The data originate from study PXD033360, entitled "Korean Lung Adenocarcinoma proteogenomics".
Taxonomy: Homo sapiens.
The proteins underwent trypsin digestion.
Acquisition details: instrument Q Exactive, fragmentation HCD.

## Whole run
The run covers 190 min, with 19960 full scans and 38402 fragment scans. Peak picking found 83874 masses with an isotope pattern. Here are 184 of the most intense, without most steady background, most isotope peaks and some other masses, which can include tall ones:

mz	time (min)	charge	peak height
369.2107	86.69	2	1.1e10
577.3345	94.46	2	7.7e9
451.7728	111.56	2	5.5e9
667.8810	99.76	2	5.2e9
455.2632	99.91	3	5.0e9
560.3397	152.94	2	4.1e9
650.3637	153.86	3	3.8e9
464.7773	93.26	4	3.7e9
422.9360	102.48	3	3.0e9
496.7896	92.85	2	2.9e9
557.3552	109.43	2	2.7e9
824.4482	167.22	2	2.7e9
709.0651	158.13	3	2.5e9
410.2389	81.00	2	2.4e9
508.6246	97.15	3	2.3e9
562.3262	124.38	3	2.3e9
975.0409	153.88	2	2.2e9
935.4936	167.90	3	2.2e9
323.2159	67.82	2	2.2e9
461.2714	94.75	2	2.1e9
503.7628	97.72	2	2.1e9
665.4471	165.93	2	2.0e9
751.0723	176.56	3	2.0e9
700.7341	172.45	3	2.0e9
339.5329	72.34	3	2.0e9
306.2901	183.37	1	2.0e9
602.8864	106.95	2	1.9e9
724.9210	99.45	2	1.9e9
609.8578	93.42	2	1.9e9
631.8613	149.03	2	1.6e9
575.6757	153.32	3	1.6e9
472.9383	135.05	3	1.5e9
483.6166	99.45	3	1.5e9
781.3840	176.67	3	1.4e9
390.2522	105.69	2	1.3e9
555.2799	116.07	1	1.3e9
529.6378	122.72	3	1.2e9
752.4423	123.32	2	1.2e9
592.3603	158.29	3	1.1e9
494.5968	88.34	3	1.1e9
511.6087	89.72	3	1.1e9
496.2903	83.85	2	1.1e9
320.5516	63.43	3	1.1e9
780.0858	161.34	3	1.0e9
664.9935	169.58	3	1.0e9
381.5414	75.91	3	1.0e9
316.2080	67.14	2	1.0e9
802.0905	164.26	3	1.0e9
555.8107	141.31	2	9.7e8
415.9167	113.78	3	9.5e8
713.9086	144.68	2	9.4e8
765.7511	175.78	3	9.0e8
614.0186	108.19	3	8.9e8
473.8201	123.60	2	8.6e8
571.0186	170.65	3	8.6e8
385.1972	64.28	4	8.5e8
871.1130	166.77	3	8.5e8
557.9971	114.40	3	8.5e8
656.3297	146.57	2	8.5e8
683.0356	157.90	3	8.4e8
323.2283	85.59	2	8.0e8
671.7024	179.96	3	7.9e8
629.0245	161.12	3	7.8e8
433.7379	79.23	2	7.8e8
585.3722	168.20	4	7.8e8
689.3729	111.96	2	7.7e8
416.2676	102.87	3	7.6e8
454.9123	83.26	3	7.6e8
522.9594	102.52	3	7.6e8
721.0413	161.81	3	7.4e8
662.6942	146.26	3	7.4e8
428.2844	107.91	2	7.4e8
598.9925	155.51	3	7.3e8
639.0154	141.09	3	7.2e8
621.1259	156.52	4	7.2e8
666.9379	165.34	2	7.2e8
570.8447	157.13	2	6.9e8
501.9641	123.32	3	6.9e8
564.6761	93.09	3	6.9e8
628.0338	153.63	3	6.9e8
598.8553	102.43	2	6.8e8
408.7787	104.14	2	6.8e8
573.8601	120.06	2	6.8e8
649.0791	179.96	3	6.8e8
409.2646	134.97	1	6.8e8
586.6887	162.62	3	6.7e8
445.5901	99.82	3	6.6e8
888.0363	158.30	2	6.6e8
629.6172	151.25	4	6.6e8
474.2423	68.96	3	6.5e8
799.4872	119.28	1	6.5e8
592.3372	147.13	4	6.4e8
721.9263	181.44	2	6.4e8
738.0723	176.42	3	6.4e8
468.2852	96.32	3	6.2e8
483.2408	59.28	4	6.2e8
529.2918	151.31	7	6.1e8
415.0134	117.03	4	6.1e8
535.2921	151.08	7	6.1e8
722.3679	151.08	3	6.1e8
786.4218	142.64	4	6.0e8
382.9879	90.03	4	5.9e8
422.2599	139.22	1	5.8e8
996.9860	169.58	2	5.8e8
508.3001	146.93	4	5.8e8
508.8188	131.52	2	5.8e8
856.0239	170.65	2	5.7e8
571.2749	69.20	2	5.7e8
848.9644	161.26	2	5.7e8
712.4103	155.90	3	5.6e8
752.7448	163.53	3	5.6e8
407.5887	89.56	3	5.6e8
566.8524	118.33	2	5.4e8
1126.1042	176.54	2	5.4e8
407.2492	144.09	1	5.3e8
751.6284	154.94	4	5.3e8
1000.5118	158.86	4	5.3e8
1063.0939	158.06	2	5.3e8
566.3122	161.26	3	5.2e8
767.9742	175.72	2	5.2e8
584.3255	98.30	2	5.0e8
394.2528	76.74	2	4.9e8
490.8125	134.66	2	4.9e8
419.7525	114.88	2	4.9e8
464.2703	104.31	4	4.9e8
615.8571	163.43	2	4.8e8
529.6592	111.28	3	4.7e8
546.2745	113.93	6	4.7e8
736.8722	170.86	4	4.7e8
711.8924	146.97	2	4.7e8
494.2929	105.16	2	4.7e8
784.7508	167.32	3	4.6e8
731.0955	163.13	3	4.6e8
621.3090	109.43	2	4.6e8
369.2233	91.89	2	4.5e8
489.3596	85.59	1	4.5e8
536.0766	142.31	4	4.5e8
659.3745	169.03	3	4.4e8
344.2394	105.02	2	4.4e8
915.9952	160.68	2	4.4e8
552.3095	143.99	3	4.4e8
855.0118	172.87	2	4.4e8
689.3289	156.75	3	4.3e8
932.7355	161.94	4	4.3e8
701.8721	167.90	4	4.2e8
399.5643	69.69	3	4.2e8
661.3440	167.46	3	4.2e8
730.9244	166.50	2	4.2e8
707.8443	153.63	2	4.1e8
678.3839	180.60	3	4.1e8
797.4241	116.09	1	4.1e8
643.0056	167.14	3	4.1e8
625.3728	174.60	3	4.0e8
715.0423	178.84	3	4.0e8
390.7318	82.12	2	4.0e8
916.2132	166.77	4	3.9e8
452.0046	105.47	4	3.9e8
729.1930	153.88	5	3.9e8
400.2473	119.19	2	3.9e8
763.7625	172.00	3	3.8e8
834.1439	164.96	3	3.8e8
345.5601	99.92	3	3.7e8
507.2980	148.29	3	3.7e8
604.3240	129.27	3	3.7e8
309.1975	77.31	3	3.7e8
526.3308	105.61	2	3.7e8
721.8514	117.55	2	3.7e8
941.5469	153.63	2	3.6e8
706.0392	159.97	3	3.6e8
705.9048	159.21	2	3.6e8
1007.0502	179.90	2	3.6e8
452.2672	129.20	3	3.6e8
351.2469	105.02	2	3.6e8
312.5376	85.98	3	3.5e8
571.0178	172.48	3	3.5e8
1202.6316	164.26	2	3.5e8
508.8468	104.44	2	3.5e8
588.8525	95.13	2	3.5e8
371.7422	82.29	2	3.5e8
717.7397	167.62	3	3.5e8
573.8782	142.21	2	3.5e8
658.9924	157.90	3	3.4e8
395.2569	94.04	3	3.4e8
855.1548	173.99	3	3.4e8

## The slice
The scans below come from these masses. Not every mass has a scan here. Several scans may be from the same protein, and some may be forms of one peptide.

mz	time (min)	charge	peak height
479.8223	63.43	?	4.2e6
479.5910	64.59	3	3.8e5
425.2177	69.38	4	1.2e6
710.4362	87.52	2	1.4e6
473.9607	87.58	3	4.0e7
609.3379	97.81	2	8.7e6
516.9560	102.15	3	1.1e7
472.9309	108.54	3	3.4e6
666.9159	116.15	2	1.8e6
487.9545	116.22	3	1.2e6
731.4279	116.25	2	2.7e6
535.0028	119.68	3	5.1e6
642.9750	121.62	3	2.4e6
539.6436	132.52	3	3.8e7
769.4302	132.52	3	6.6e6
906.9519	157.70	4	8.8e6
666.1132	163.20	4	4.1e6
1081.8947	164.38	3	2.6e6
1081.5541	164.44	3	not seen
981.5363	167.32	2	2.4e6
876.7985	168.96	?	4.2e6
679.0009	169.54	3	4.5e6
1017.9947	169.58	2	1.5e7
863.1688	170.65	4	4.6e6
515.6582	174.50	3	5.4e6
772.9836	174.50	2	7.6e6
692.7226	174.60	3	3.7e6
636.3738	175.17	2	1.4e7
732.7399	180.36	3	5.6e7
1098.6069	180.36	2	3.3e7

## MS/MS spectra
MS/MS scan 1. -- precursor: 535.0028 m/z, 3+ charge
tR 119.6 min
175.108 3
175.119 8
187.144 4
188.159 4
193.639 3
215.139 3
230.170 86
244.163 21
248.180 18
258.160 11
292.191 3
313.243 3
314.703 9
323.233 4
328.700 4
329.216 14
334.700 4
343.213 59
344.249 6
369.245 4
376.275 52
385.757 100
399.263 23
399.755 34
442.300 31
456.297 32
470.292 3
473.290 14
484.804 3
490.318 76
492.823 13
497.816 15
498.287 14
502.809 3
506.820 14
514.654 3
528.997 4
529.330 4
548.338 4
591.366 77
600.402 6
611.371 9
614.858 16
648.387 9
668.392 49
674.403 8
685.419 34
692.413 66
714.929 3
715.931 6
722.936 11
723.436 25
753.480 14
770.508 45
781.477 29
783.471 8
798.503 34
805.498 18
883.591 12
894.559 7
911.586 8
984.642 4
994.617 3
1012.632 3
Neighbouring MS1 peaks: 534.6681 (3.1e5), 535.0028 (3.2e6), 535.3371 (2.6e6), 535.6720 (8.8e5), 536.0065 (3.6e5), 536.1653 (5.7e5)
Ranked matches:
* (tmt)-REIGILTTNK(tmt) - high
Source protein: Abl interactor 1 (ABI1, Q8IZP0) (or a close relative)
Assigned peaks: tag ion = 230.170, y3 = 591.366, y2 = 490.318, y4 = 692.413, b4++ = 343.213, y1 = 376.275, b4-NH3 = 668.392, a5 = 770.508, b5 = 798.503, b5++ = 399.755, b4 = 685.419, b6++ = 456.297, b5-NH3 = 781.477, y5 = 805.498, b7-H2O++ = 497.816, b2-NH3 = 498.287, b7++ = 506.820, y2-NH3 = 473.290, a6 = 883.591, b2++ = 258.160, b3-NH3 = 611.371, b3++ = 314.703, y4-H2O = 674.403, b6 = 911.586, b6-NH3 = 894.559, a3 = 600.402, internal LT-CO = 187.144, p-NH3+++ = 529.330, b8-H2O++ = 548.338, a7 = 984.642, p-H2O+++ = 528.997, b4-NH3++ = 334.700, b1++ = 193.639, internal LT = 215.139, b7 = 1012.632, b7-H2O = 994.617

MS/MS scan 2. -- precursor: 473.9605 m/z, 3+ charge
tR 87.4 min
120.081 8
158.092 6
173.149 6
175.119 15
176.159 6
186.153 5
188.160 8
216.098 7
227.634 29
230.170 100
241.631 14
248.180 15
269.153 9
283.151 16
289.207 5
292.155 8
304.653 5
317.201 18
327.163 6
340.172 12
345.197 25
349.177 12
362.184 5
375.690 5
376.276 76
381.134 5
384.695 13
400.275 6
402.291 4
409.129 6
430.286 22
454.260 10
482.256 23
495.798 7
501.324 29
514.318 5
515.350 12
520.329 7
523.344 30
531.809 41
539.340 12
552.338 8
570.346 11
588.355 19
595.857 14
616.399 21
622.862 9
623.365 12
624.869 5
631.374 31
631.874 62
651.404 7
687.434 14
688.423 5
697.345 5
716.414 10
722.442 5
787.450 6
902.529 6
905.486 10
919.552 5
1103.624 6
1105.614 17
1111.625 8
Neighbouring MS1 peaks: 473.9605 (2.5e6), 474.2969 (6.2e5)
Ranked matches:
* (tmt)-SLASQATRK(tmt) - high
Source protein: ADP-ribosylation factor GTPase-activating protein 3 (ARFGAP3, Q9NP61)
Assigned peaks: tag ion = 230.170, y1 = 376.276, b3 = 501.324, b2 = 430.286, y3-NH3 = 616.399, b4 = 588.355, b1 = 317.201, y4-NH3 = 687.434, y2-NH3 = 515.350, b4-H2O = 570.346, b5 = 716.414, y8++ = 552.338, y7++ = 495.798, y6-NH3 = 902.529, b6 = 787.450, a1 = 289.207, y6 = 919.552, a5 = 688.423, a2 = 402.291

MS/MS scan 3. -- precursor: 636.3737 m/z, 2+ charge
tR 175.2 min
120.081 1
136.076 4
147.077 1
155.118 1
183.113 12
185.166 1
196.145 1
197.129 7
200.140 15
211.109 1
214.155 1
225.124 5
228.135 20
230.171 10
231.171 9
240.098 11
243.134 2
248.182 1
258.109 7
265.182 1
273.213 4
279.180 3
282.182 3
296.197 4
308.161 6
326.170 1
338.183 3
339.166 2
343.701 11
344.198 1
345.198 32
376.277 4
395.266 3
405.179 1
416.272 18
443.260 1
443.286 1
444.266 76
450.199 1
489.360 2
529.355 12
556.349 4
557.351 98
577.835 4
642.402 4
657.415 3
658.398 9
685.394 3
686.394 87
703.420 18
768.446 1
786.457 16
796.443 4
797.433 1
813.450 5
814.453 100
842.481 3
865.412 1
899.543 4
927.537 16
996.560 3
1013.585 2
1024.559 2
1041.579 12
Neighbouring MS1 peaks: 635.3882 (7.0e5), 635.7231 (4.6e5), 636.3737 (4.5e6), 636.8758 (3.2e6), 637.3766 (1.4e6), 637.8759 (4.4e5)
Ranked matches:
* (tmt)-DVIEQLNLV - high
Source protein: Proteasome activator complex subunit 1 (PSME1, Q06323)
Assigned peaks: b5 = 814.453, b3 = 557.351, b4 = 686.394, b2 = 444.266, b1 = 345.198, internal LN = 228.135, a2 = 416.272, b6 = 927.537, a5 = 786.457, internal LN-CO = 200.140, b7 = 1041.579, a3 = 529.355, internal EQ-H2O = 240.098, tag ion = 230.171, a4 = 658.398, y2 = 231.171, internal EQ = 258.109, internal IE-H2O = 225.124, a6 = 899.543, b5-H2O = 796.443, a7 = 1013.585, internal IE = 243.134, b7-NH3 = 1024.559, b5-NH3 = 797.433

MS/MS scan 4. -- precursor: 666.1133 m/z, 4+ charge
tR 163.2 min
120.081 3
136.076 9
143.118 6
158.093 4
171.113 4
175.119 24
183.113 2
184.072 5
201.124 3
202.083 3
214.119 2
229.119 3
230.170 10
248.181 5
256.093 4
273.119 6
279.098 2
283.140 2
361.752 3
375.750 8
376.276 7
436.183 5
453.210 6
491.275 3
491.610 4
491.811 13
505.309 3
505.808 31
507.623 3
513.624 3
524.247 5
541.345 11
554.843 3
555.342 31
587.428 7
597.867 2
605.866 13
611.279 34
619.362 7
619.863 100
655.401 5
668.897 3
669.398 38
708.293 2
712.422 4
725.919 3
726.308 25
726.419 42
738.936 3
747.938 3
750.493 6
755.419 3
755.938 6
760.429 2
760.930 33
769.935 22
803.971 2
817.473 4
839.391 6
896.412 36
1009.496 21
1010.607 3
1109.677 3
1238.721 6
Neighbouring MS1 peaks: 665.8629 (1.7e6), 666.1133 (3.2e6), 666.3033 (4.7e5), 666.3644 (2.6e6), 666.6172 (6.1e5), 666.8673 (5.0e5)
Ranked matches:
* (tmt)-K(tmt)YPYVEVNSILGIDSAYDR at M+1 - high
Source protein: UDP-glucose:glycoprotein glucosyltransferase 1 (UGGT1, Q9NYU2)
Assigned peaks: b6++ = 619.863, b8++ = 726.419, b7++ = 669.398, y8 = 896.412, y5 = 611.279, b9-H2O++ = 760.930, b5++ = 555.342, b4++ = 505.808, y6 = 726.308, y1 = 175.119, b9++ = 769.935, y9 = 1009.496, tag ion = 230.170, Imm-Y = 136.076, b2++ = 375.750, b1 = 587.428, internal LG-CO = 143.118, b6 = 1238.721, y7 = 839.391, y3 = 453.210, y2-NH3 = 273.119, b2 = 750.493, y4 = 524.247, y3-NH3 = 436.183, internal NS-H2O = 184.072, b10-H2O++ = 817.473, y1-NH3 = 158.093, internal LG = 171.113, b5 = 1109.677, internal VE = 229.119, internal SI = 201.124, b4 = 1010.607, internal NS = 202.083, internal YD = 279.098, internal SI-H2O = 183.113, y6-H2O = 708.293, internal VN = 214.119

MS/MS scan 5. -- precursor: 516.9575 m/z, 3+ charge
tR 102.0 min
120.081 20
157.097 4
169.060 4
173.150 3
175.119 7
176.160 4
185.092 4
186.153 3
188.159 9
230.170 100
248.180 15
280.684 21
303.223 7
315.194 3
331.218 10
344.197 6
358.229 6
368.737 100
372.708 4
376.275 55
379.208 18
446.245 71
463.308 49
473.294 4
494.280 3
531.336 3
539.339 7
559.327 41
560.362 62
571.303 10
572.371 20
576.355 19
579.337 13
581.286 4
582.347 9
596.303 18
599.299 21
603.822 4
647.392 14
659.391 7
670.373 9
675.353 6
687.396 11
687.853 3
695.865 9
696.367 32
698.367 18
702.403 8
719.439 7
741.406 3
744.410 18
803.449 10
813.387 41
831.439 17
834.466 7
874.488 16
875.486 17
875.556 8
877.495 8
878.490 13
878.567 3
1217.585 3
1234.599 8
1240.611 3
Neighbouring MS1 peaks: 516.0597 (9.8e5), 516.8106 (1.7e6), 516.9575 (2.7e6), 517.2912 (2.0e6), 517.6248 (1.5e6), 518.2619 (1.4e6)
Ranked matches:
* (tmt)-TDLQGSASPSK(tmt) - high
Source protein: Phosphofurin acidic cluster sorting protein 1 (PACS1, Q6VY07)
Assigned peaks: tag ion = 230.170, b2 = 446.245, y3 = 560.362, y1 = 376.275, y2 = 463.308, b3 = 559.327, y3++ = 280.684, b5 = 744.410, b6 = 831.439, y4 = 647.392, a6 = 803.449, b1 = 331.218, a1 = 303.223, a3 = 531.336, y4-H2O++ = 315.194

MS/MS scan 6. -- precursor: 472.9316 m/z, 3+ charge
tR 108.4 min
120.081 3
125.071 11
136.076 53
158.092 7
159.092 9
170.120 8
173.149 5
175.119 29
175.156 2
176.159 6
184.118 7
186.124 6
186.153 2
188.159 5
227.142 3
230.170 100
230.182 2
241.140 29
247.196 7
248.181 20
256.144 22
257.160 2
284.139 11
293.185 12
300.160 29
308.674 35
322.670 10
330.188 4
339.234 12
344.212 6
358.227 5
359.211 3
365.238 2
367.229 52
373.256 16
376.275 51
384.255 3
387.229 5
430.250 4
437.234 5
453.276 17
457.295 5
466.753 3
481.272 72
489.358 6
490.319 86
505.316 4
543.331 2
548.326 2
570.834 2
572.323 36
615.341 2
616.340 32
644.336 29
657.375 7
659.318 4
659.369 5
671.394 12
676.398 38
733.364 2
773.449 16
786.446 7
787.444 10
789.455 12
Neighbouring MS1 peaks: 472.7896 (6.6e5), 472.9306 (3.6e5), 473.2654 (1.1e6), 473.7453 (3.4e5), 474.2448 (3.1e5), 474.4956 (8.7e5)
Ranked matches:
* (tmt)-HNYPWNK(tmt) - high
Source protein: Protein FAM91A1 (FAM91A1, Q658Y4)
Assigned peaks: tag ion = 230.170, y2 = 490.319, b2 = 481.272, Imm-Y = 136.076, b1 = 367.229, y1 = 376.275, y3 = 676.398, a3 = 616.340, b3 = 644.336, b2++ = 241.140, internal PW-CO = 256.144, a2 = 453.276, y4 = 773.449, a1 = 339.234, internal PW = 284.139, b3++ = 322.670, Imm-W = 159.092, b1++ = 184.118, y3-NH3 = 659.369, y4++ = 387.229, y3-NH3++ = 330.188

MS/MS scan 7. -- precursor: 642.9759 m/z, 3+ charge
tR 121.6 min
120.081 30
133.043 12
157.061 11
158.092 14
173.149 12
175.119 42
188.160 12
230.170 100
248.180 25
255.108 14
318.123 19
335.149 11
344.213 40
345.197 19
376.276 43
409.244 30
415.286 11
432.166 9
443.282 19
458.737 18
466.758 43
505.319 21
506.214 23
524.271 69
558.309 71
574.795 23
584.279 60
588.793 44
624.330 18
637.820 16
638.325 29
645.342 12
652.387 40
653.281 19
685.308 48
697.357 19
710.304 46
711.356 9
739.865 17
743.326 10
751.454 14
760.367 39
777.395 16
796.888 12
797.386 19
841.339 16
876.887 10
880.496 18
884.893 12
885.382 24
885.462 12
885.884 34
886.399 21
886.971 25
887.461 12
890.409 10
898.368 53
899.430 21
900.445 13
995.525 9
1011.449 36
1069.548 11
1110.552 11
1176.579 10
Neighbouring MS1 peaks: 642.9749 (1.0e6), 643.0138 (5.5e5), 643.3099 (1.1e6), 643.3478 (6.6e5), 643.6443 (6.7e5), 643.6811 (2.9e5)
Ranked matches:
* (tmt)-NVDSDRLGMGFGNC(cam)R - high
Source protein: ADP-ribosylation factor GTPase-activating protein 3 (ARFGAP3, Q9NP61)
Assigned peaks: tag ion = 230.170, b3 = 558.309, y10++ = 584.279, y8 = 898.368, y12++ = 685.308, y6 = 710.304, y1 = 175.119, b1 = 344.213, b5 = 760.367, y9 = 1011.449, Imm-F = 120.081, y4 = 506.214, b2 = 443.282, y2-NH3 = 318.123, b13++ isotope = 797.386, y5 = 653.281, b6++ = 458.737, b12++ = 739.865, b10++ = 637.820, y7 = 841.339, y1-NH3 = 158.092, b13++ = 796.888, b4 = 645.342, Imm-C(cam) = 133.043, y2 = 335.149, a2 = 415.286, b8-NH3 = 1069.548, b11++ = 711.356, y3-NH3 = 432.166
Further peaks fit a co-eluting peptide: (tmt)-DK(tmt)DDDEVFEK(tmt) (3+), giving y1 = 376.276, y2 = 505.319, y3 = 652.387, y4 = 751.454, y5 = 880.496, y6 = 995.525, y7 = 1110.552, b6 = 1176.579

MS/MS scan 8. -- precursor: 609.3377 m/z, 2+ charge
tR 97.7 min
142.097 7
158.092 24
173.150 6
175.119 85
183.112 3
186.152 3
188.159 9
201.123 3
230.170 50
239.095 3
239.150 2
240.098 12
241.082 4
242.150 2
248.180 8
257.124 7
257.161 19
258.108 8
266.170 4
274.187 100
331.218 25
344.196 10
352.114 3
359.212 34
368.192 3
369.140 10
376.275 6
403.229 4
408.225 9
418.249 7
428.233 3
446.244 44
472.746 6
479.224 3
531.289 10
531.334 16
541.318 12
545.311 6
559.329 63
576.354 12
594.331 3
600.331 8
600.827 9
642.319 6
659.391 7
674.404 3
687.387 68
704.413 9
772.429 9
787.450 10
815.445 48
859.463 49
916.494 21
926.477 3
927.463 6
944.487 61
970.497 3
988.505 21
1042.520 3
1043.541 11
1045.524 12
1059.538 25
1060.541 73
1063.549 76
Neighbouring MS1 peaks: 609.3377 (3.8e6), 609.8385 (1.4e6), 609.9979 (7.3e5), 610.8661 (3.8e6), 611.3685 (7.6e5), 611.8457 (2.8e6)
Ranked matches:
* (tmt)-ESLQQEVR - high
Source protein: TBC1 domain family member 2B (TBC1D2B, Q9UPU7)
Assigned peaks: y2 = 274.187, y1 = 175.119, b4 = 687.387, b3 = 559.329, b6 = 944.487, tag ion = 230.170, y7 = 859.463, b5 = 815.445, b2 = 446.244, b1 = 359.212, a1 = 331.218, y1-NH3 = 158.092, a6 = 916.494, y2-NH3 = 257.161, a3 = 531.334, internal QE-H2O = 240.098, b3-H2O = 541.318, a5 = 787.450, y4 = 531.289, p-NH3++ = 600.827, y6 = 772.429, internal QE = 258.108, p-H2O++ = 600.331, internal QQ = 257.124, a2 = 418.249, a4 = 659.391, b6-NH3 = 927.463, y5-NH3 = 642.319, y3 = 403.229, internal SL = 201.123, b6-H2O = 926.477, internal SL-H2O = 183.112, b2-H2O = 428.233, internal LQ = 242.150

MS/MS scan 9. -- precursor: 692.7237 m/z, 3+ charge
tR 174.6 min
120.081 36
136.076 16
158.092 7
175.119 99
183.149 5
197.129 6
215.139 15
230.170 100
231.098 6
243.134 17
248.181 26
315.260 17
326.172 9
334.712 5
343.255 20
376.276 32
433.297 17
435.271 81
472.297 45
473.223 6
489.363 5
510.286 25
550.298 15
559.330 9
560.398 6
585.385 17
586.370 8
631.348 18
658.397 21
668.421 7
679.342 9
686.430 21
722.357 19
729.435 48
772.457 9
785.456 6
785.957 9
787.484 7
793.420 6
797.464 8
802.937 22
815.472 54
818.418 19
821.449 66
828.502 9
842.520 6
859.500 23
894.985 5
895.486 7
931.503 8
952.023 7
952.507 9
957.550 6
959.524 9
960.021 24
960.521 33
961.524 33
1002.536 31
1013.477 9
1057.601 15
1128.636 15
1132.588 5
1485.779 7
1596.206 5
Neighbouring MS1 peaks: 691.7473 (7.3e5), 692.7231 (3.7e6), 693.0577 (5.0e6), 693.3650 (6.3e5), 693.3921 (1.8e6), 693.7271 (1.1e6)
Ranked matches:
* (tmt)-LELTELEAIREDFLR - high
Source protein: TBC1 domain family member 2B (TBC1D2B, Q9UPU7)
Assigned peaks: tag ion = 230.170, y1 = 175.119, y3 = 435.271, b12++ = 821.449, b5 = 815.472, b2 = 472.297, Imm-F = 120.081, y8-NH3 = 1002.536, y8++ = 510.286, y13++ = 802.937, b4 = 686.430, b1 = 343.255, y6-NH3 = 818.418, y10++ = 631.348, a1 = 315.260, b3 = 585.385, internal EL = 243.134, y4 = 550.298, internal LT = 215.139, b7 = 1057.601, b8 = 1128.636, y5 = 679.342, y7-NH3 = 931.503, b5-H2O = 797.464, y1-NH3 = 158.092, b13++ isotope = 895.486, b4-H2O = 668.421, internal LT-H2O = 197.129, internal TE = 231.098, internal ELTE = 473.223, b13++ = 894.985

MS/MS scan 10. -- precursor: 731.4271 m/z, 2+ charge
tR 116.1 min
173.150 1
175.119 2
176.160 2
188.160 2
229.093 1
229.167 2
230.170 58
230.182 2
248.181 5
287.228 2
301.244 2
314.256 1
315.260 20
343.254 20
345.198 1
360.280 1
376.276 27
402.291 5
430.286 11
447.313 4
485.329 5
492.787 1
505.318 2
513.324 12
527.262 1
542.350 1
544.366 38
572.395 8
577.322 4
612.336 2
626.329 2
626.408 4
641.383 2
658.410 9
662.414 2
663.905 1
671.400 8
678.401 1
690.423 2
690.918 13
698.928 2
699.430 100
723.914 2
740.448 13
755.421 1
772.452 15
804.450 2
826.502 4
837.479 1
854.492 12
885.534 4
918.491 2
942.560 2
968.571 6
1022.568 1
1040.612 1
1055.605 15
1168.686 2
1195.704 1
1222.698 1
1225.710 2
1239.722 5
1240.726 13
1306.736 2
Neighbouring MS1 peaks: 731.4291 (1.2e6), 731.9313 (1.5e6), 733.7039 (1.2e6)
Ranked matches:
* (tmt)-ISM(ox)INNPAK(tmt) - high
Source protein: UDP-glucose:glycoprotein glucosyltransferase 1 (UGGT1, Q9NYU2)
Assigned peaks: p-CH4SO++ = 699.430, tag ion = 230.170, y3 = 544.366, y1 = 376.276, b1 = 343.254, a1 = 315.260, y5 = 772.452, y8-CH4SO = 1055.605, b5-CH4SO = 740.448, b6-CH4SO = 854.492, b3-CH4SO = 513.324, b2 = 430.286, y4 = 658.410, y7-CH4SO = 968.571, a2 = 402.291, b3 = 577.322, y2 = 447.313, b4-CH4SO = 626.408, y6 = 885.534, y4-NH3 = 641.383, b5 = 804.450, b6 = 918.491, y5-NH3 = 755.421

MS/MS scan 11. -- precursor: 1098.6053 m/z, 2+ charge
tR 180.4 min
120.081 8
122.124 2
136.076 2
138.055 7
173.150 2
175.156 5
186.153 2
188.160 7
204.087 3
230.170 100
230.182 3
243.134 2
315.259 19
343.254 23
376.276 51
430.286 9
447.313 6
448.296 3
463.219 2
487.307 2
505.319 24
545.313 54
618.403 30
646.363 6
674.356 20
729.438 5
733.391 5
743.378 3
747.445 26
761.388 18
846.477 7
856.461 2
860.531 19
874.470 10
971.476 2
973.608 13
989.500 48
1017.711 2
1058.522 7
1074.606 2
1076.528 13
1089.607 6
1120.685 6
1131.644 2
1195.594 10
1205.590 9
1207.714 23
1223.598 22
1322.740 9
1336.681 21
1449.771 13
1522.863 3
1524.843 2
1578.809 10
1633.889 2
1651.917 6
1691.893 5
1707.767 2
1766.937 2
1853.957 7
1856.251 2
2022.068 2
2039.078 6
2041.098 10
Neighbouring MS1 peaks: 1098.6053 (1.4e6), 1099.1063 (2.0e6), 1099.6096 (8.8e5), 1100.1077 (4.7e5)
Ranked matches:
* (tmt)-LSDESLDSFLIELEK(tmt) - high
Source protein: Protein FAM91A1 (FAM91A1, Q658Y4)
Assigned peaks: tag ion = 230.170, b3 = 545.313, y1 = 376.276, b7 = 989.500, y3 = 618.403, y4 = 747.445, y2 = 505.319, b1 = 343.254, y8 = 1207.714, b9 = 1223.598, b10 = 1336.681, b4 = 674.356, y5 = 860.531, a1 = 315.259, b5 = 761.388, b11 = 1449.771, b8 = 1076.528, y6 = 973.608, b6 = 874.470, b12 = 1578.809, y9 = 1322.740, b2 = 430.286, b9-H2O = 1205.590, Imm-F = 120.081, a6 = 846.477, y14 = 1853.957, b8-H2O = 1058.522, a4 = 646.363, p-H2O++ = 1089.607, y7 = 1120.685, a5 = 733.391, y4-H2O = 729.438, b13 = 1691.893, b5-H2O = 743.378, y11 = 1522.863, y12-H2O = 1633.889, y2-H2O = 487.307, y13 = 1766.937, internal LDSF = 463.219, internal IE = 243.134, b6-H2O = 856.461

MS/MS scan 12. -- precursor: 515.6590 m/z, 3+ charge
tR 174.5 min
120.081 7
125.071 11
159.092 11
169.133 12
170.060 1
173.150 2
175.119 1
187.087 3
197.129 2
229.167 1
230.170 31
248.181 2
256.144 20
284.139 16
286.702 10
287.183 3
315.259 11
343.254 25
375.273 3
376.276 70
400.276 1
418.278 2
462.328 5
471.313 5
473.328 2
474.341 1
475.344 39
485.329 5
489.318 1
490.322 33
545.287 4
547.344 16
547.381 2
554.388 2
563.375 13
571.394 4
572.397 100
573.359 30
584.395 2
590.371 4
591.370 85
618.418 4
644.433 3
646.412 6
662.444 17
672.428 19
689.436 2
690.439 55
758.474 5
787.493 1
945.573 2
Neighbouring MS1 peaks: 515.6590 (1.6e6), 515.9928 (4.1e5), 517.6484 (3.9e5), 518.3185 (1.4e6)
Ranked matches:
* (tmt)-LFTVPWPVK(tmt) - high
Source protein: Alpha-ketoglutarate-dependent dioxygenase FTO (FTO, Q9C0B1)
Assigned peaks: y3 = 572.397, b3 = 591.370, y1 = 376.276, b4 = 690.439, y2 = 475.344, b2 = 490.322, tag ion = 230.170, b3-H2O = 573.359, b1 = 343.254, internal PW-CO = 256.144, b4-H2O = 672.428, a4 = 662.444, internal PW = 284.139, a3 = 563.375, internal VP-CO = 169.133, Imm-W = 159.092, a1 = 315.259, y3++ = 286.702, Imm-F = 120.081, y4 = 758.474, a2 = 462.328, internal VP = 197.129, y3-H2O = 554.388, b5 = 787.493

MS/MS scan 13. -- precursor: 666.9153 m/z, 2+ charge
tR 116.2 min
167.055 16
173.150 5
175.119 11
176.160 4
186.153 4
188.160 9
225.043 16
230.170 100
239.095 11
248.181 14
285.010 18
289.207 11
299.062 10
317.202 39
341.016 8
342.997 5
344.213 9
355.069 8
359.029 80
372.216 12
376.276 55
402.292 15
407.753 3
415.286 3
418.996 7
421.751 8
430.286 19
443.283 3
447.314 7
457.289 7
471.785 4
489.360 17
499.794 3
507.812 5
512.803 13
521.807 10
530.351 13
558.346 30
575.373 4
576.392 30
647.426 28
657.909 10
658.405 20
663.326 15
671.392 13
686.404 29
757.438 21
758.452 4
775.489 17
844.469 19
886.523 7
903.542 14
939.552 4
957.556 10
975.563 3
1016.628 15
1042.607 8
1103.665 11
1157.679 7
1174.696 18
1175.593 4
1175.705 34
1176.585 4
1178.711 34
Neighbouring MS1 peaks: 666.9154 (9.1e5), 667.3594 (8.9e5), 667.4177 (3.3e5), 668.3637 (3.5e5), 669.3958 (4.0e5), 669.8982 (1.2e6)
Ranked matches:
* (tmt)-SLQQASLK(tmt) - high
Source protein: Stress-70 protein, mitochondrial (HSPA9, P38646)
Assigned peaks: tag ion = 230.170, y1 = 376.276, b1 = 317.202, b3 = 558.346, y3 = 576.392, b4 = 686.404, y4 = 647.426, b5 = 757.438, p-NH3++ = 658.405, b2 = 430.286, b6 = 844.469, y2 = 489.360, y5 = 775.489, y7 = 1016.628, a2 = 402.292, y6 = 903.542, a3 = 530.351, a1 = 289.207, p-H2O++ = 657.909, b7 = 957.556, y6-NH3 = 886.523, b7-H2O = 939.552

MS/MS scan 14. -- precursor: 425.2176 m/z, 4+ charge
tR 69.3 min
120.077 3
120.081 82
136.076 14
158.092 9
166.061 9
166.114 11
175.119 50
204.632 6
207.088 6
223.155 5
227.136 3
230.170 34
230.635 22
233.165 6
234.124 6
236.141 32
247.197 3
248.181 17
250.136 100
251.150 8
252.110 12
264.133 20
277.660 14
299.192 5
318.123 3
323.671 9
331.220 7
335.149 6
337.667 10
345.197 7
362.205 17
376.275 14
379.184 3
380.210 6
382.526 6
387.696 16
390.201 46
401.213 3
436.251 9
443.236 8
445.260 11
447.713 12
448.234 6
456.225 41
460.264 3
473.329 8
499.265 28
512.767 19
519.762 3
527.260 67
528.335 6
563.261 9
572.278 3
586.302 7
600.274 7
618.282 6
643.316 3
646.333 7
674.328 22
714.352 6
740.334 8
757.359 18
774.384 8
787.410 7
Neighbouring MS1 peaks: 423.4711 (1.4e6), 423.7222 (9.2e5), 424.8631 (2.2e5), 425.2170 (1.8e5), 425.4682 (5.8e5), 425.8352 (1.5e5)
Ranked matches:
* (tmt)-C(cam)HFIHNAEERR - high
Source protein: mRNA decay activator protein ZFP36L1 (ZFP36L1, Q07352)
Assigned peaks: Imm-F = 120.081, b2 = 527.260, y1 = 175.119, b1 = 390.201, y7++ = 456.225, tag ion = 230.170, a2 = 499.265, y3++ = 230.635, b3 = 674.328, b2++ = 264.133, y8++ = 512.767, y6-NH3 = 757.359, a1 = 362.205, y6++ = 387.696, internal HN = 252.110, y7-NH3++ = 447.713, y2++ = 166.114, b3++ = 337.667, y1-NH3 = 158.092, internal IH = 251.150, y3-NH3 = 443.236, y6 = 774.384, a3 = 646.333, y9++ = 586.302, y2 = 331.220, b4 = 787.410, internal IH-CO = 223.155, y5-NH3 = 643.316, y6-NH3++ = 379.184, y3 = 460.264, b6++ = 519.762, y4-NH3 = 572.278

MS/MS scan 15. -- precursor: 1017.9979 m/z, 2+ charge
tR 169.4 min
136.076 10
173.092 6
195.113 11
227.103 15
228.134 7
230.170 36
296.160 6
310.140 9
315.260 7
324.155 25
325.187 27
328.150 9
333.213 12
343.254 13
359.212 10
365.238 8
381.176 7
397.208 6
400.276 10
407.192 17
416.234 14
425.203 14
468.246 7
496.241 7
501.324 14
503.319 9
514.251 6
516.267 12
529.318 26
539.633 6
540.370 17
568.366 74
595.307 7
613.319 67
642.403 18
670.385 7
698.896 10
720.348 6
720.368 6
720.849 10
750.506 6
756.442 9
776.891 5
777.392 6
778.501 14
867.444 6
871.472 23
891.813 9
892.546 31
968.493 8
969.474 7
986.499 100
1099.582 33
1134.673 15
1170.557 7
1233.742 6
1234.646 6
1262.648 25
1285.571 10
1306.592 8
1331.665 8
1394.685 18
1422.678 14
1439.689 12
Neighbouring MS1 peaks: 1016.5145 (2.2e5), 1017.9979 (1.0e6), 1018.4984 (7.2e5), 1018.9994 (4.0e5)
Ranked matches:
* (tmt)-EGILNDDIYC(cam)PPETAV - high
Source protein: Moesin (MSN, P26038)
Assigned peaks: b7 = 986.499, y6 = 613.319, tag ion = 230.170, b8 = 1099.582, b3 = 529.318, internal PPE = 324.155, b9 = 1262.648, b6 = 871.472, b4 = 642.403, a10 = 1394.685, internal PE = 227.103, internal PPET = 425.203, b10 = 1422.678, b2 = 416.234, a3 = 501.324, y5 = 516.267, internal PP = 195.113, b1 = 359.212, Imm-Y = 136.076, internal PET = 328.150, internal PET-H2O = 310.140, b5 = 756.442, b7-H2O = 968.493, b7-NH3 = 969.474, y6-H2O = 595.307, internal PPETA = 496.241, internal LN = 228.134, internal TA = 173.092, a9 = 1234.646

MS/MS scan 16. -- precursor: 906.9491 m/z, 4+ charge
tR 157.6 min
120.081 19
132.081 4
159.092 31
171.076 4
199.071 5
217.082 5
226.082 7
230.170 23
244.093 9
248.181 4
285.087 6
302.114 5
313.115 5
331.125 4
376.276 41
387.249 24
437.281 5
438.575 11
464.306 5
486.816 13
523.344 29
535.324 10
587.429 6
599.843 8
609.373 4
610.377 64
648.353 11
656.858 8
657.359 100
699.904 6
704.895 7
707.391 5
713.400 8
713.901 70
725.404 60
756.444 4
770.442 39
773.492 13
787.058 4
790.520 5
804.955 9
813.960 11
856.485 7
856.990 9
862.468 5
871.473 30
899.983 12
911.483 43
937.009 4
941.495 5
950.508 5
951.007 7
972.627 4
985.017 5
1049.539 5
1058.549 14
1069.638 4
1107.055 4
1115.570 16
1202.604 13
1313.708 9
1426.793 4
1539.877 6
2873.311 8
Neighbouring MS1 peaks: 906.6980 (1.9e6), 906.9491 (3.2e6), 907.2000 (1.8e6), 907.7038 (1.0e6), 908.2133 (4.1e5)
Ranked matches:
* (tmt)-K(tmt)ADM(ox)VNEDLLSDGTSENESGFWDSFK(tmt) - fairly high
Source protein: UDP-glucose:glycoprotein glucosyltransferase 1 (UGGT1, Q9NYU2)
Assigned peaks: y3 = 610.377, y4 = 725.404, y5 = 911.483, y1 = 376.276, Imm-W = 159.092, y2 = 523.344, b3++ = 387.249, tag ion = 230.170, Imm-F = 120.081, y7 = 1115.570, y6 = 1058.549, b3 = 773.492, y8 = 1202.604, b8-CH4SO = 1313.708, internal NE = 244.093, internal NE-H2O = 226.082, b1 = 587.429, b10-CH4SO = 1539.877, internal SEN-H2O = 313.115, internal SE-H2O = 199.071, y4-H2O = 707.391, internal WD = 302.114, internal SE = 217.082, b9-CH4SO = 1426.793, internal SEN = 331.125, b6-CH4SO = 1069.638

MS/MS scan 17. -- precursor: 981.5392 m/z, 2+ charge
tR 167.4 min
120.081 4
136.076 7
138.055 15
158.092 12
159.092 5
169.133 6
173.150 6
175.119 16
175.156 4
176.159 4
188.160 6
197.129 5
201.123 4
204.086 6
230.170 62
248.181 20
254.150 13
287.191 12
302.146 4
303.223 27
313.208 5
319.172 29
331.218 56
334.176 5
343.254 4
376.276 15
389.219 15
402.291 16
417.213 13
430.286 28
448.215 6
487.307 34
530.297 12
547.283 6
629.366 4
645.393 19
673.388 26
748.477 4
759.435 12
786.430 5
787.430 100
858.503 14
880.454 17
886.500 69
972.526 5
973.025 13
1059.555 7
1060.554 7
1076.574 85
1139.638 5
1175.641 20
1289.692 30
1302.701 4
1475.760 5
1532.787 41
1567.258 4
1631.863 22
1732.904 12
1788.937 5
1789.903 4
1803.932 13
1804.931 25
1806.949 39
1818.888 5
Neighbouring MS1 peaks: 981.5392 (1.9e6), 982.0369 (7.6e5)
Ranked matches:
* (tmt)-TVGWNVPVGYLVESGR - high
Source protein: Melanotransferrin (MELTF, P08582)
Assigned peaks: b5 = 787.430, y10 = 1076.574, b6 = 886.500, tag ion = 230.170, b1 = 331.218, y14 = 1532.787, b3 = 487.307, y12 = 1289.692, y3 = 319.172, b2 = 430.286, a1 = 303.223, b4 = 673.388, y15 = 1631.863, y11 = 1175.641, a4 = 645.393, y8 = 880.454, y1 = 175.119, a2 = 402.291, a6 = 858.503, internal PVGY = 417.213, internal PVG = 254.150, p-NH3++ = 973.025, y1-NH3 = 158.092, a5 = 759.435, internal PVGYL = 530.297, y10-NH3 isotope = 1060.554, Imm-Y = 136.076, y10-NH3 = 1059.555, y5 = 547.283, internal VP-CO = 169.133, y4 = 448.215, y13 = 1475.760, p-H2O++ = 972.526, b9 = 1139.638, internal VP = 197.129, Imm-W = 159.092, internal GYL = 334.176, internal PVGYLV = 629.366, y3-NH3 = 302.146, b10 = 1302.701

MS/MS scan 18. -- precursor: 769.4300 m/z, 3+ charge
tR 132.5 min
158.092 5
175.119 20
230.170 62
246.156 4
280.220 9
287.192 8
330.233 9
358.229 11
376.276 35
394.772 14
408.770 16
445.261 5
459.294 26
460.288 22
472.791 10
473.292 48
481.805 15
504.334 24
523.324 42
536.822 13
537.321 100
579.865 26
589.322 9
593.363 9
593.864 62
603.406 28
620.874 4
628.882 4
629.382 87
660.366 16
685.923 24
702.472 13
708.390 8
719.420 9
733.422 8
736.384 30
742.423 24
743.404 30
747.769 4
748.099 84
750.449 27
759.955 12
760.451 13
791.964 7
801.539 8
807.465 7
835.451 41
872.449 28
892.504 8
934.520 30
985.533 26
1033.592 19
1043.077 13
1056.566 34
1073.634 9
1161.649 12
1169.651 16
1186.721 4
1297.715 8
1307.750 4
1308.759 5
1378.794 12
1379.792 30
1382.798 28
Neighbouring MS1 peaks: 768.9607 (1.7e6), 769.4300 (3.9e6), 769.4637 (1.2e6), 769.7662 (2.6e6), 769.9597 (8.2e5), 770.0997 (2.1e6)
Ranked matches:
* (tmt)-K(tmt)TQEQLALEM(ox)AELTAR - high
Source protein: Moesin (MSN, P26038)
Assigned peaks: b5++ = 537.321, b7++ = 629.382, p-CH4SO+++ = 748.099, b6++ = 593.864, tag ion = 230.170, b4++ = 473.292, y10-CH4SO = 1056.566, y7-CH4SO = 743.404, y8-CH4SO = 872.449, b9++ = 750.449, y9-CH4SO = 985.533, b8++ = 685.923, y4 = 460.288, y1 = 175.119, b3++ = 408.770, y11-CH4SO = 1169.651, y6 = 660.366, b5 = 1073.634, y12-CH4SO = 1297.715, y1-NH3 = 158.092, y2 = 246.156, b7-NH3++ = 620.874, b6 = 1186.721
Further peaks fit a co-eluting peptide: (tmt)-GASGSFVVVQK(tmt) (2+), giving b2 = 358.229, y1 = 376.276, b3 = 445.261, y2 = 504.334, y3 = 603.406, y4 = 702.472, b6 = 736.384, y5 = 801.539, b7 = 835.451, b8 = 934.520, b9 = 1033.592, b10 = 1161.649

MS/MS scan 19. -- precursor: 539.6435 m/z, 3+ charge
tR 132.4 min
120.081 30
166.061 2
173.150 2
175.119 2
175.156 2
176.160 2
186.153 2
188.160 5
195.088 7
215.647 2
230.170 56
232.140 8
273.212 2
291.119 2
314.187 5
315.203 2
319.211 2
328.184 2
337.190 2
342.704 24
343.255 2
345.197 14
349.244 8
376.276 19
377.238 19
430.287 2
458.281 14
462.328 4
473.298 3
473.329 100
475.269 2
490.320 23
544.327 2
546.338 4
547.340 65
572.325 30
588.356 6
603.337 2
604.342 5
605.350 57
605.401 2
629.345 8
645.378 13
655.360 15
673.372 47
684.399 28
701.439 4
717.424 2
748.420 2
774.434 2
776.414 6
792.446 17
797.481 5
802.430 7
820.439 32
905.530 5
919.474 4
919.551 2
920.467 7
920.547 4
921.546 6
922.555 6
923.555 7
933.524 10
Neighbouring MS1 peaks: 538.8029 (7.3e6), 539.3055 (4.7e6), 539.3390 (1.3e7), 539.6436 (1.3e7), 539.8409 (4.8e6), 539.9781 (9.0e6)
Ranked matches:
* (tmt)-DINTFIHGNK(tmt) - high
Source protein: Angiogenin (ANG, P03950)
Assigned peaks: y3 = 547.340, tag ion = 230.170, b4 = 673.372, b5 = 820.439, b3 = 572.325, Imm-F = 120.081, y4 = 684.399, y4++ = 342.704, y2 = 490.320, y1 = 376.276, a5 = 792.446, b4-H2O = 655.360, b1 = 345.197, b2 = 458.281, a4 = 645.378, b6 = 933.524, b5-H2O = 802.430, internal HG = 195.088, a6 = 905.530, y5 = 797.481, a2 = 430.287, a3 = 544.327

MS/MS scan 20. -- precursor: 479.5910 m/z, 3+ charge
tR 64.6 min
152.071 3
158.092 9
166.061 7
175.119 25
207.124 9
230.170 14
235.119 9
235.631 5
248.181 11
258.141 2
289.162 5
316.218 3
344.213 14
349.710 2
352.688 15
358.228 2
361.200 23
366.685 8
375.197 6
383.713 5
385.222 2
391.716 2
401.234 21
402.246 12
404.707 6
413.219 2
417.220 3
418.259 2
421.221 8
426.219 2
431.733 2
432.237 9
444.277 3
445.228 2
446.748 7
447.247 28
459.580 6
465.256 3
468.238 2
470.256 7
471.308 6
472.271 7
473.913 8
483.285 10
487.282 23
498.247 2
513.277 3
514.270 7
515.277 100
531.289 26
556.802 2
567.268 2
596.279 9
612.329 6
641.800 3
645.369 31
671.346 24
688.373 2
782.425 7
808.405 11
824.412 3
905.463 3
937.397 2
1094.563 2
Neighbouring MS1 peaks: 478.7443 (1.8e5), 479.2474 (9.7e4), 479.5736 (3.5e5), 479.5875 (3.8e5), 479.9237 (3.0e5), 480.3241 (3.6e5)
Ranked matches:
* (tmt)-NGNPHREN(deam)LR - medium
* (tmt)-NGNPHRENLR at M+1 - very low
Source protein: Angiogenin (ANG, P03950)
Assigned peaks (top candidate): b3 = 515.277, y1 = 175.119, y5-NH3 = 671.346, a3 = 487.282, b2 = 401.234, tag ion = 230.170, b1 = 344.213, y6-NH3 = 808.405, internal PH = 235.119, y1-NH3 = 158.092, internal PH-CO = 207.124, b5-NH3++ = 366.685, p-NH3+++ = 473.913, y6-NH3++ = 404.707, b5++ = 375.197, b4 = 612.329, a1 = 316.218, y7-NH3 = 905.463, b3-NH3 = 498.247, y6++ = 413.219, y5 = 688.373, y3-H2O = 385.222

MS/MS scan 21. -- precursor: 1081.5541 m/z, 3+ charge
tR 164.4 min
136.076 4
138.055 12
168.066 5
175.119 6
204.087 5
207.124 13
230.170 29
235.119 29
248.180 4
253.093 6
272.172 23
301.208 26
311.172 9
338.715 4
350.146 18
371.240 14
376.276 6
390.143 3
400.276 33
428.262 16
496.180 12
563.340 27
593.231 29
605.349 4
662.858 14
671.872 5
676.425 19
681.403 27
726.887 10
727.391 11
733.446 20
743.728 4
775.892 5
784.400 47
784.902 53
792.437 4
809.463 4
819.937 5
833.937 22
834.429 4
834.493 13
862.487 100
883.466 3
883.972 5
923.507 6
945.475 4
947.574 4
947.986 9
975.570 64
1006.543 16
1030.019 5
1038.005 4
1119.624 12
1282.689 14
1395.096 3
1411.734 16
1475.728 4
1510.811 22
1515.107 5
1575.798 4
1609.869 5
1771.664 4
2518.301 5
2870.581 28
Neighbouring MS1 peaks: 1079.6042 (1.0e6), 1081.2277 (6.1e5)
Ranked matches:
* (tmt)-AVYLGELPHDQDVVEYIM(ox)NQPNVVPR at M+2 - fairly high
Source protein: UDP-glucose:glycoprotein glucosyltransferase 1 (UGGT1, Q9NYU2)
Assigned peaks: b6 = 862.487, b7 = 975.570, b12++ isotope = 784.902, b12++ = 784.400, b2 = 400.276, internal PH = 235.119, internal PHDQD = 593.231, tag ion = 230.170, b3 = 563.340, y6 = 681.403, b1 = 301.208, y2 = 272.172, b13++ = 833.937, y13-CH4SO = 1510.811, b5 = 733.446, b4 = 676.425, internal PHD = 350.146, y12-CH4SO = 1411.734, y9-CH4SO = 1006.543, b10++ = 662.858, y11-CH4SO = 1282.689, y3 = 371.240, a6 = 834.493, internal PH-CO = 207.124, internal HDQD = 496.180, y10-CH4SO = 1119.624, b11++ isotope = 727.391, b11++ = 726.887, internal PNV = 311.172, b15++ = 947.986, y1 = 175.119, y8 = 923.507, internal HD = 253.093, b12-NH3++ = 775.892, y14-CH4SO = 1609.869, b14++ isotope = 883.972, y7-NH3 = 792.437, a7 = 947.574, y12 = 1475.728, Imm-Y = 136.076, y7 = 809.463, b9++ = 605.349, b14++ = 883.466, internal M(ox)NQ = 390.143

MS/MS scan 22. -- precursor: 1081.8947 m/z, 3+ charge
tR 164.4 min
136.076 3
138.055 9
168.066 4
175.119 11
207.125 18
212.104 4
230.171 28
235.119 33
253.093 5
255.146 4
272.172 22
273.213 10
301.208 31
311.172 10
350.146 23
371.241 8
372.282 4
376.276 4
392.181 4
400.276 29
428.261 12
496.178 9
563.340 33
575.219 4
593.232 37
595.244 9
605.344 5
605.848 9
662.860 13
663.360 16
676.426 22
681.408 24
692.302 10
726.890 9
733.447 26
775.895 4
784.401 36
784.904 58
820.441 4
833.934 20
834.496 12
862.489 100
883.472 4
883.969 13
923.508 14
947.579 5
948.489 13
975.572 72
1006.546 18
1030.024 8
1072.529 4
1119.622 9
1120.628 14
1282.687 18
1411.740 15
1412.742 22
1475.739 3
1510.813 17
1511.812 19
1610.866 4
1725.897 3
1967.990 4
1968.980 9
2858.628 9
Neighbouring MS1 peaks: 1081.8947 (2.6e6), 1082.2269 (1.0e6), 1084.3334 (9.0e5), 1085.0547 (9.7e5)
Ranked matches:
* (tmt)-AVYLGELPHDQDVVEYIM(ox)NQPNVVPR at M+3 - high
Source protein: UDP-glucose:glycoprotein glucosyltransferase 1 (UGGT1, Q9NYU2)
Assigned peaks: b6 = 862.489, b7 = 975.572, b12++ isotope = 784.904, internal PHDQD = 593.232, b12++ = 784.401, b3 = 563.340, internal PH = 235.119, b1 = 301.208, b2 = 400.276, tag ion = 230.171, b5 = 733.447, y6 = 681.408, internal PHD = 350.146, y12-CH4SO isotope = 1412.742, b4 = 676.426, y2 = 272.172, b13++ = 833.934, y13-CH4SO isotope = 1511.812, y9-CH4SO = 1006.546, y11-CH4SO = 1282.687, internal PH-CO = 207.125, y13-CH4SO = 1510.813, b10++ isotope = 663.360, y12-CH4SO = 1411.740, y10-CH4SO isotope = 1120.628, y8 = 923.508, b10++ = 662.860, b14++ isotope = 883.969, a6 = 834.496, y1 = 175.119, a1 = 273.213, internal PNV = 311.172, internal PHDQDV = 692.302, y10-CH4SO = 1119.622, y17-CH4SO isotope = 1968.980, b11++ = 726.890, internal HDQD = 496.178, b9++ isotope = 605.848, y3 = 371.241, a7 = 947.579, b9++ = 605.344, internal HD = 253.093, a2 = 372.282, b14++ = 883.472, internal PN = 212.104, y17-CH4SO = 1967.990, y2-NH3 = 255.146, b12-NH3++ = 775.895, internal VEY = 392.181, Imm-Y = 136.076, y12 = 1475.739

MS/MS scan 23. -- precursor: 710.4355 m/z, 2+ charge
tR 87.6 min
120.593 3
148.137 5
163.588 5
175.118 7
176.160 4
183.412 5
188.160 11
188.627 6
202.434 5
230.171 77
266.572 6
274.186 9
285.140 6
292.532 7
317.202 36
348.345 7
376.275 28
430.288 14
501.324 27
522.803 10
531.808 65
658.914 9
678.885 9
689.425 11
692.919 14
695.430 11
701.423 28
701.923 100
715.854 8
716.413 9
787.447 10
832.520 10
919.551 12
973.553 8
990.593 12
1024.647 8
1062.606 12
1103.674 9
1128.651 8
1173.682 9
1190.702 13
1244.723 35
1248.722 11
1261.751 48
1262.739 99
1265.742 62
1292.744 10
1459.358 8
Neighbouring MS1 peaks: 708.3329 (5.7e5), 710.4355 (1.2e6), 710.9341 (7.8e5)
Same neutral mass as scan 2, in a different charge state and at about the same time. Shared peaks include that scan's b1, b2, b3, b5, b6, y1 and y6.
Ranked matches:
* (tmt)-SLASQATRK(tmt) - high
Source protein: ADP-ribosylation factor GTPase-activating protein 3 (ARFGAP3, Q9NP61)
Assigned peaks: p-NH3++ = 701.923, tag ion = 230.171, b1 = 317.202, y1 = 376.275, b3 = 501.324, b2 = 430.288, y6 = 919.551, y7 = 990.593, y5 = 832.520, b6 = 787.447, b8++ = 522.803, b5 = 716.413, y8 = 1103.674, y7-NH3 = 973.553

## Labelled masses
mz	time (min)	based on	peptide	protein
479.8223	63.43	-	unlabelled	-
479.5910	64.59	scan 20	(tmt)-NGNPHREN(deam)LR (uncertain)	ANG
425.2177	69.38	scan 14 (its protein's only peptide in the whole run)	(tmt)-C(cam)HFIHNAEERR	ZFP36L1 (rests on one peptide)
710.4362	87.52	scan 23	(tmt)-SLASQATRK(tmt)	ARFGAP3
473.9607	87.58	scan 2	(tmt)-SLASQATRK(tmt)	ARFGAP3
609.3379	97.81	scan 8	(tmt)-ESLQQEVR	TBC1D2B
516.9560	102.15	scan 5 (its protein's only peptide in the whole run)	(tmt)-TDLQGSASPSK(tmt)	PACS1 (rests on one peptide)
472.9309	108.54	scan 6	(tmt)-HNYPWNK(tmt)	FAM91A1
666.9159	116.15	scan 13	(tmt)-SLQQASLK(tmt)	HSPA9
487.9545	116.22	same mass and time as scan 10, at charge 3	(tmt)-ISM(ox)INNPAK(tmt)	UGGT1
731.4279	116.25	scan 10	(tmt)-ISM(ox)INNPAK(tmt)	UGGT1
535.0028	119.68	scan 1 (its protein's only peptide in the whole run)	(tmt)-REIGILTTNK(tmt)	ABI1 (or a close relative) (rests on one peptide)
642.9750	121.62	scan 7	(tmt)-NVDSDRLGMGFGNC(cam)R	ARFGAP3
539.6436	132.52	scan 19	(tmt)-DINTFIHGNK(tmt)	ANG
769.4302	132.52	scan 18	(tmt)-K(tmt)TQEQLALEM(ox)AELTAR	MSN
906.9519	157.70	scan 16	(tmt)-K(tmt)ADM(ox)VNEDLLSDGTSENESGFWDSFK(tmt)	UGGT1
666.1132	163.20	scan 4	(tmt)-K(tmt)YPYVEVNSILGIDSAYDR at M+1	UGGT1
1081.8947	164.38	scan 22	(tmt)-AVYLGELPHDQDVVEYIM(ox)NQPNVVPR at M+3	UGGT1
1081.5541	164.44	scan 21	(tmt)-AVYLGELPHDQDVVEYIM(ox)NQPNVVPR at M+2	UGGT1
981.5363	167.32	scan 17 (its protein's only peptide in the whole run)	(tmt)-TVGWNVPVGYLVESGR	MELTF (rests on one peptide)
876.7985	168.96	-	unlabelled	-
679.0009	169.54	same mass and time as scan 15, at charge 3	(tmt)-EGILNDDIYC(cam)PPETAV	MSN
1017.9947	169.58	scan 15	(tmt)-EGILNDDIYC(cam)PPETAV	MSN
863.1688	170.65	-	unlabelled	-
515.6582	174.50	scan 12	(tmt)-LFTVPWPVK(tmt)	FTO
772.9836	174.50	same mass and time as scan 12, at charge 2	(tmt)-LFTVPWPVK(tmt)	FTO
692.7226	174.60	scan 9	(tmt)-LELTELEAIREDFLR	TBC1D2B
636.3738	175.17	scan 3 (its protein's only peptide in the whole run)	(tmt)-DVIEQLNLV	PSME1 (rests on one peptide)
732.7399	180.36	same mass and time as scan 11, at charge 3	(tmt)-LSDESLDSFLIELEK(tmt)	FAM91A1
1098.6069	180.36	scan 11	(tmt)-LSDESLDSFLIELEK(tmt)	FAM91A1

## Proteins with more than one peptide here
- Scans 2, 7 and 23: 2 peptides of ADP-ribosylation factor GTPase-activating protein 3 (ARFGAP3, Q9NP61). These scans cover residues 119-127 and 299-313 of its 516 residues.
- Scans 4, 10, 16, 21 and 22: 4 peptides of UDP-glucose:glycoprotein glucosyltransferase 1 (UGGT1, Q9NYU2). These scans cover residues 596-614, 669-694, 793-801 and 1212-1237 of its 1555 residues.
- Scans 6 and 11: 2 peptides of Protein FAM91A1 (FAM91A1, Q658Y4). These scans cover residues 11-17 and 412-426 of its 838 residues.
- Scans 8 and 9: 2 peptides of TBC1 domain family member 2B (TBC1D2B, Q9UPU7). These scans cover residues 420-427 and 930-944 of its 963 residues.
- Scans 15 and 18: 2 peptides of Moesin (MSN, P26038). These scans cover residues 108-123 and 412-427 of its 577 residues.
- Scans 19 and 20: 2 peptides of Angiogenin (ANG, P03950). These scans cover residues 65-74 and 85-94 of its 147 residues.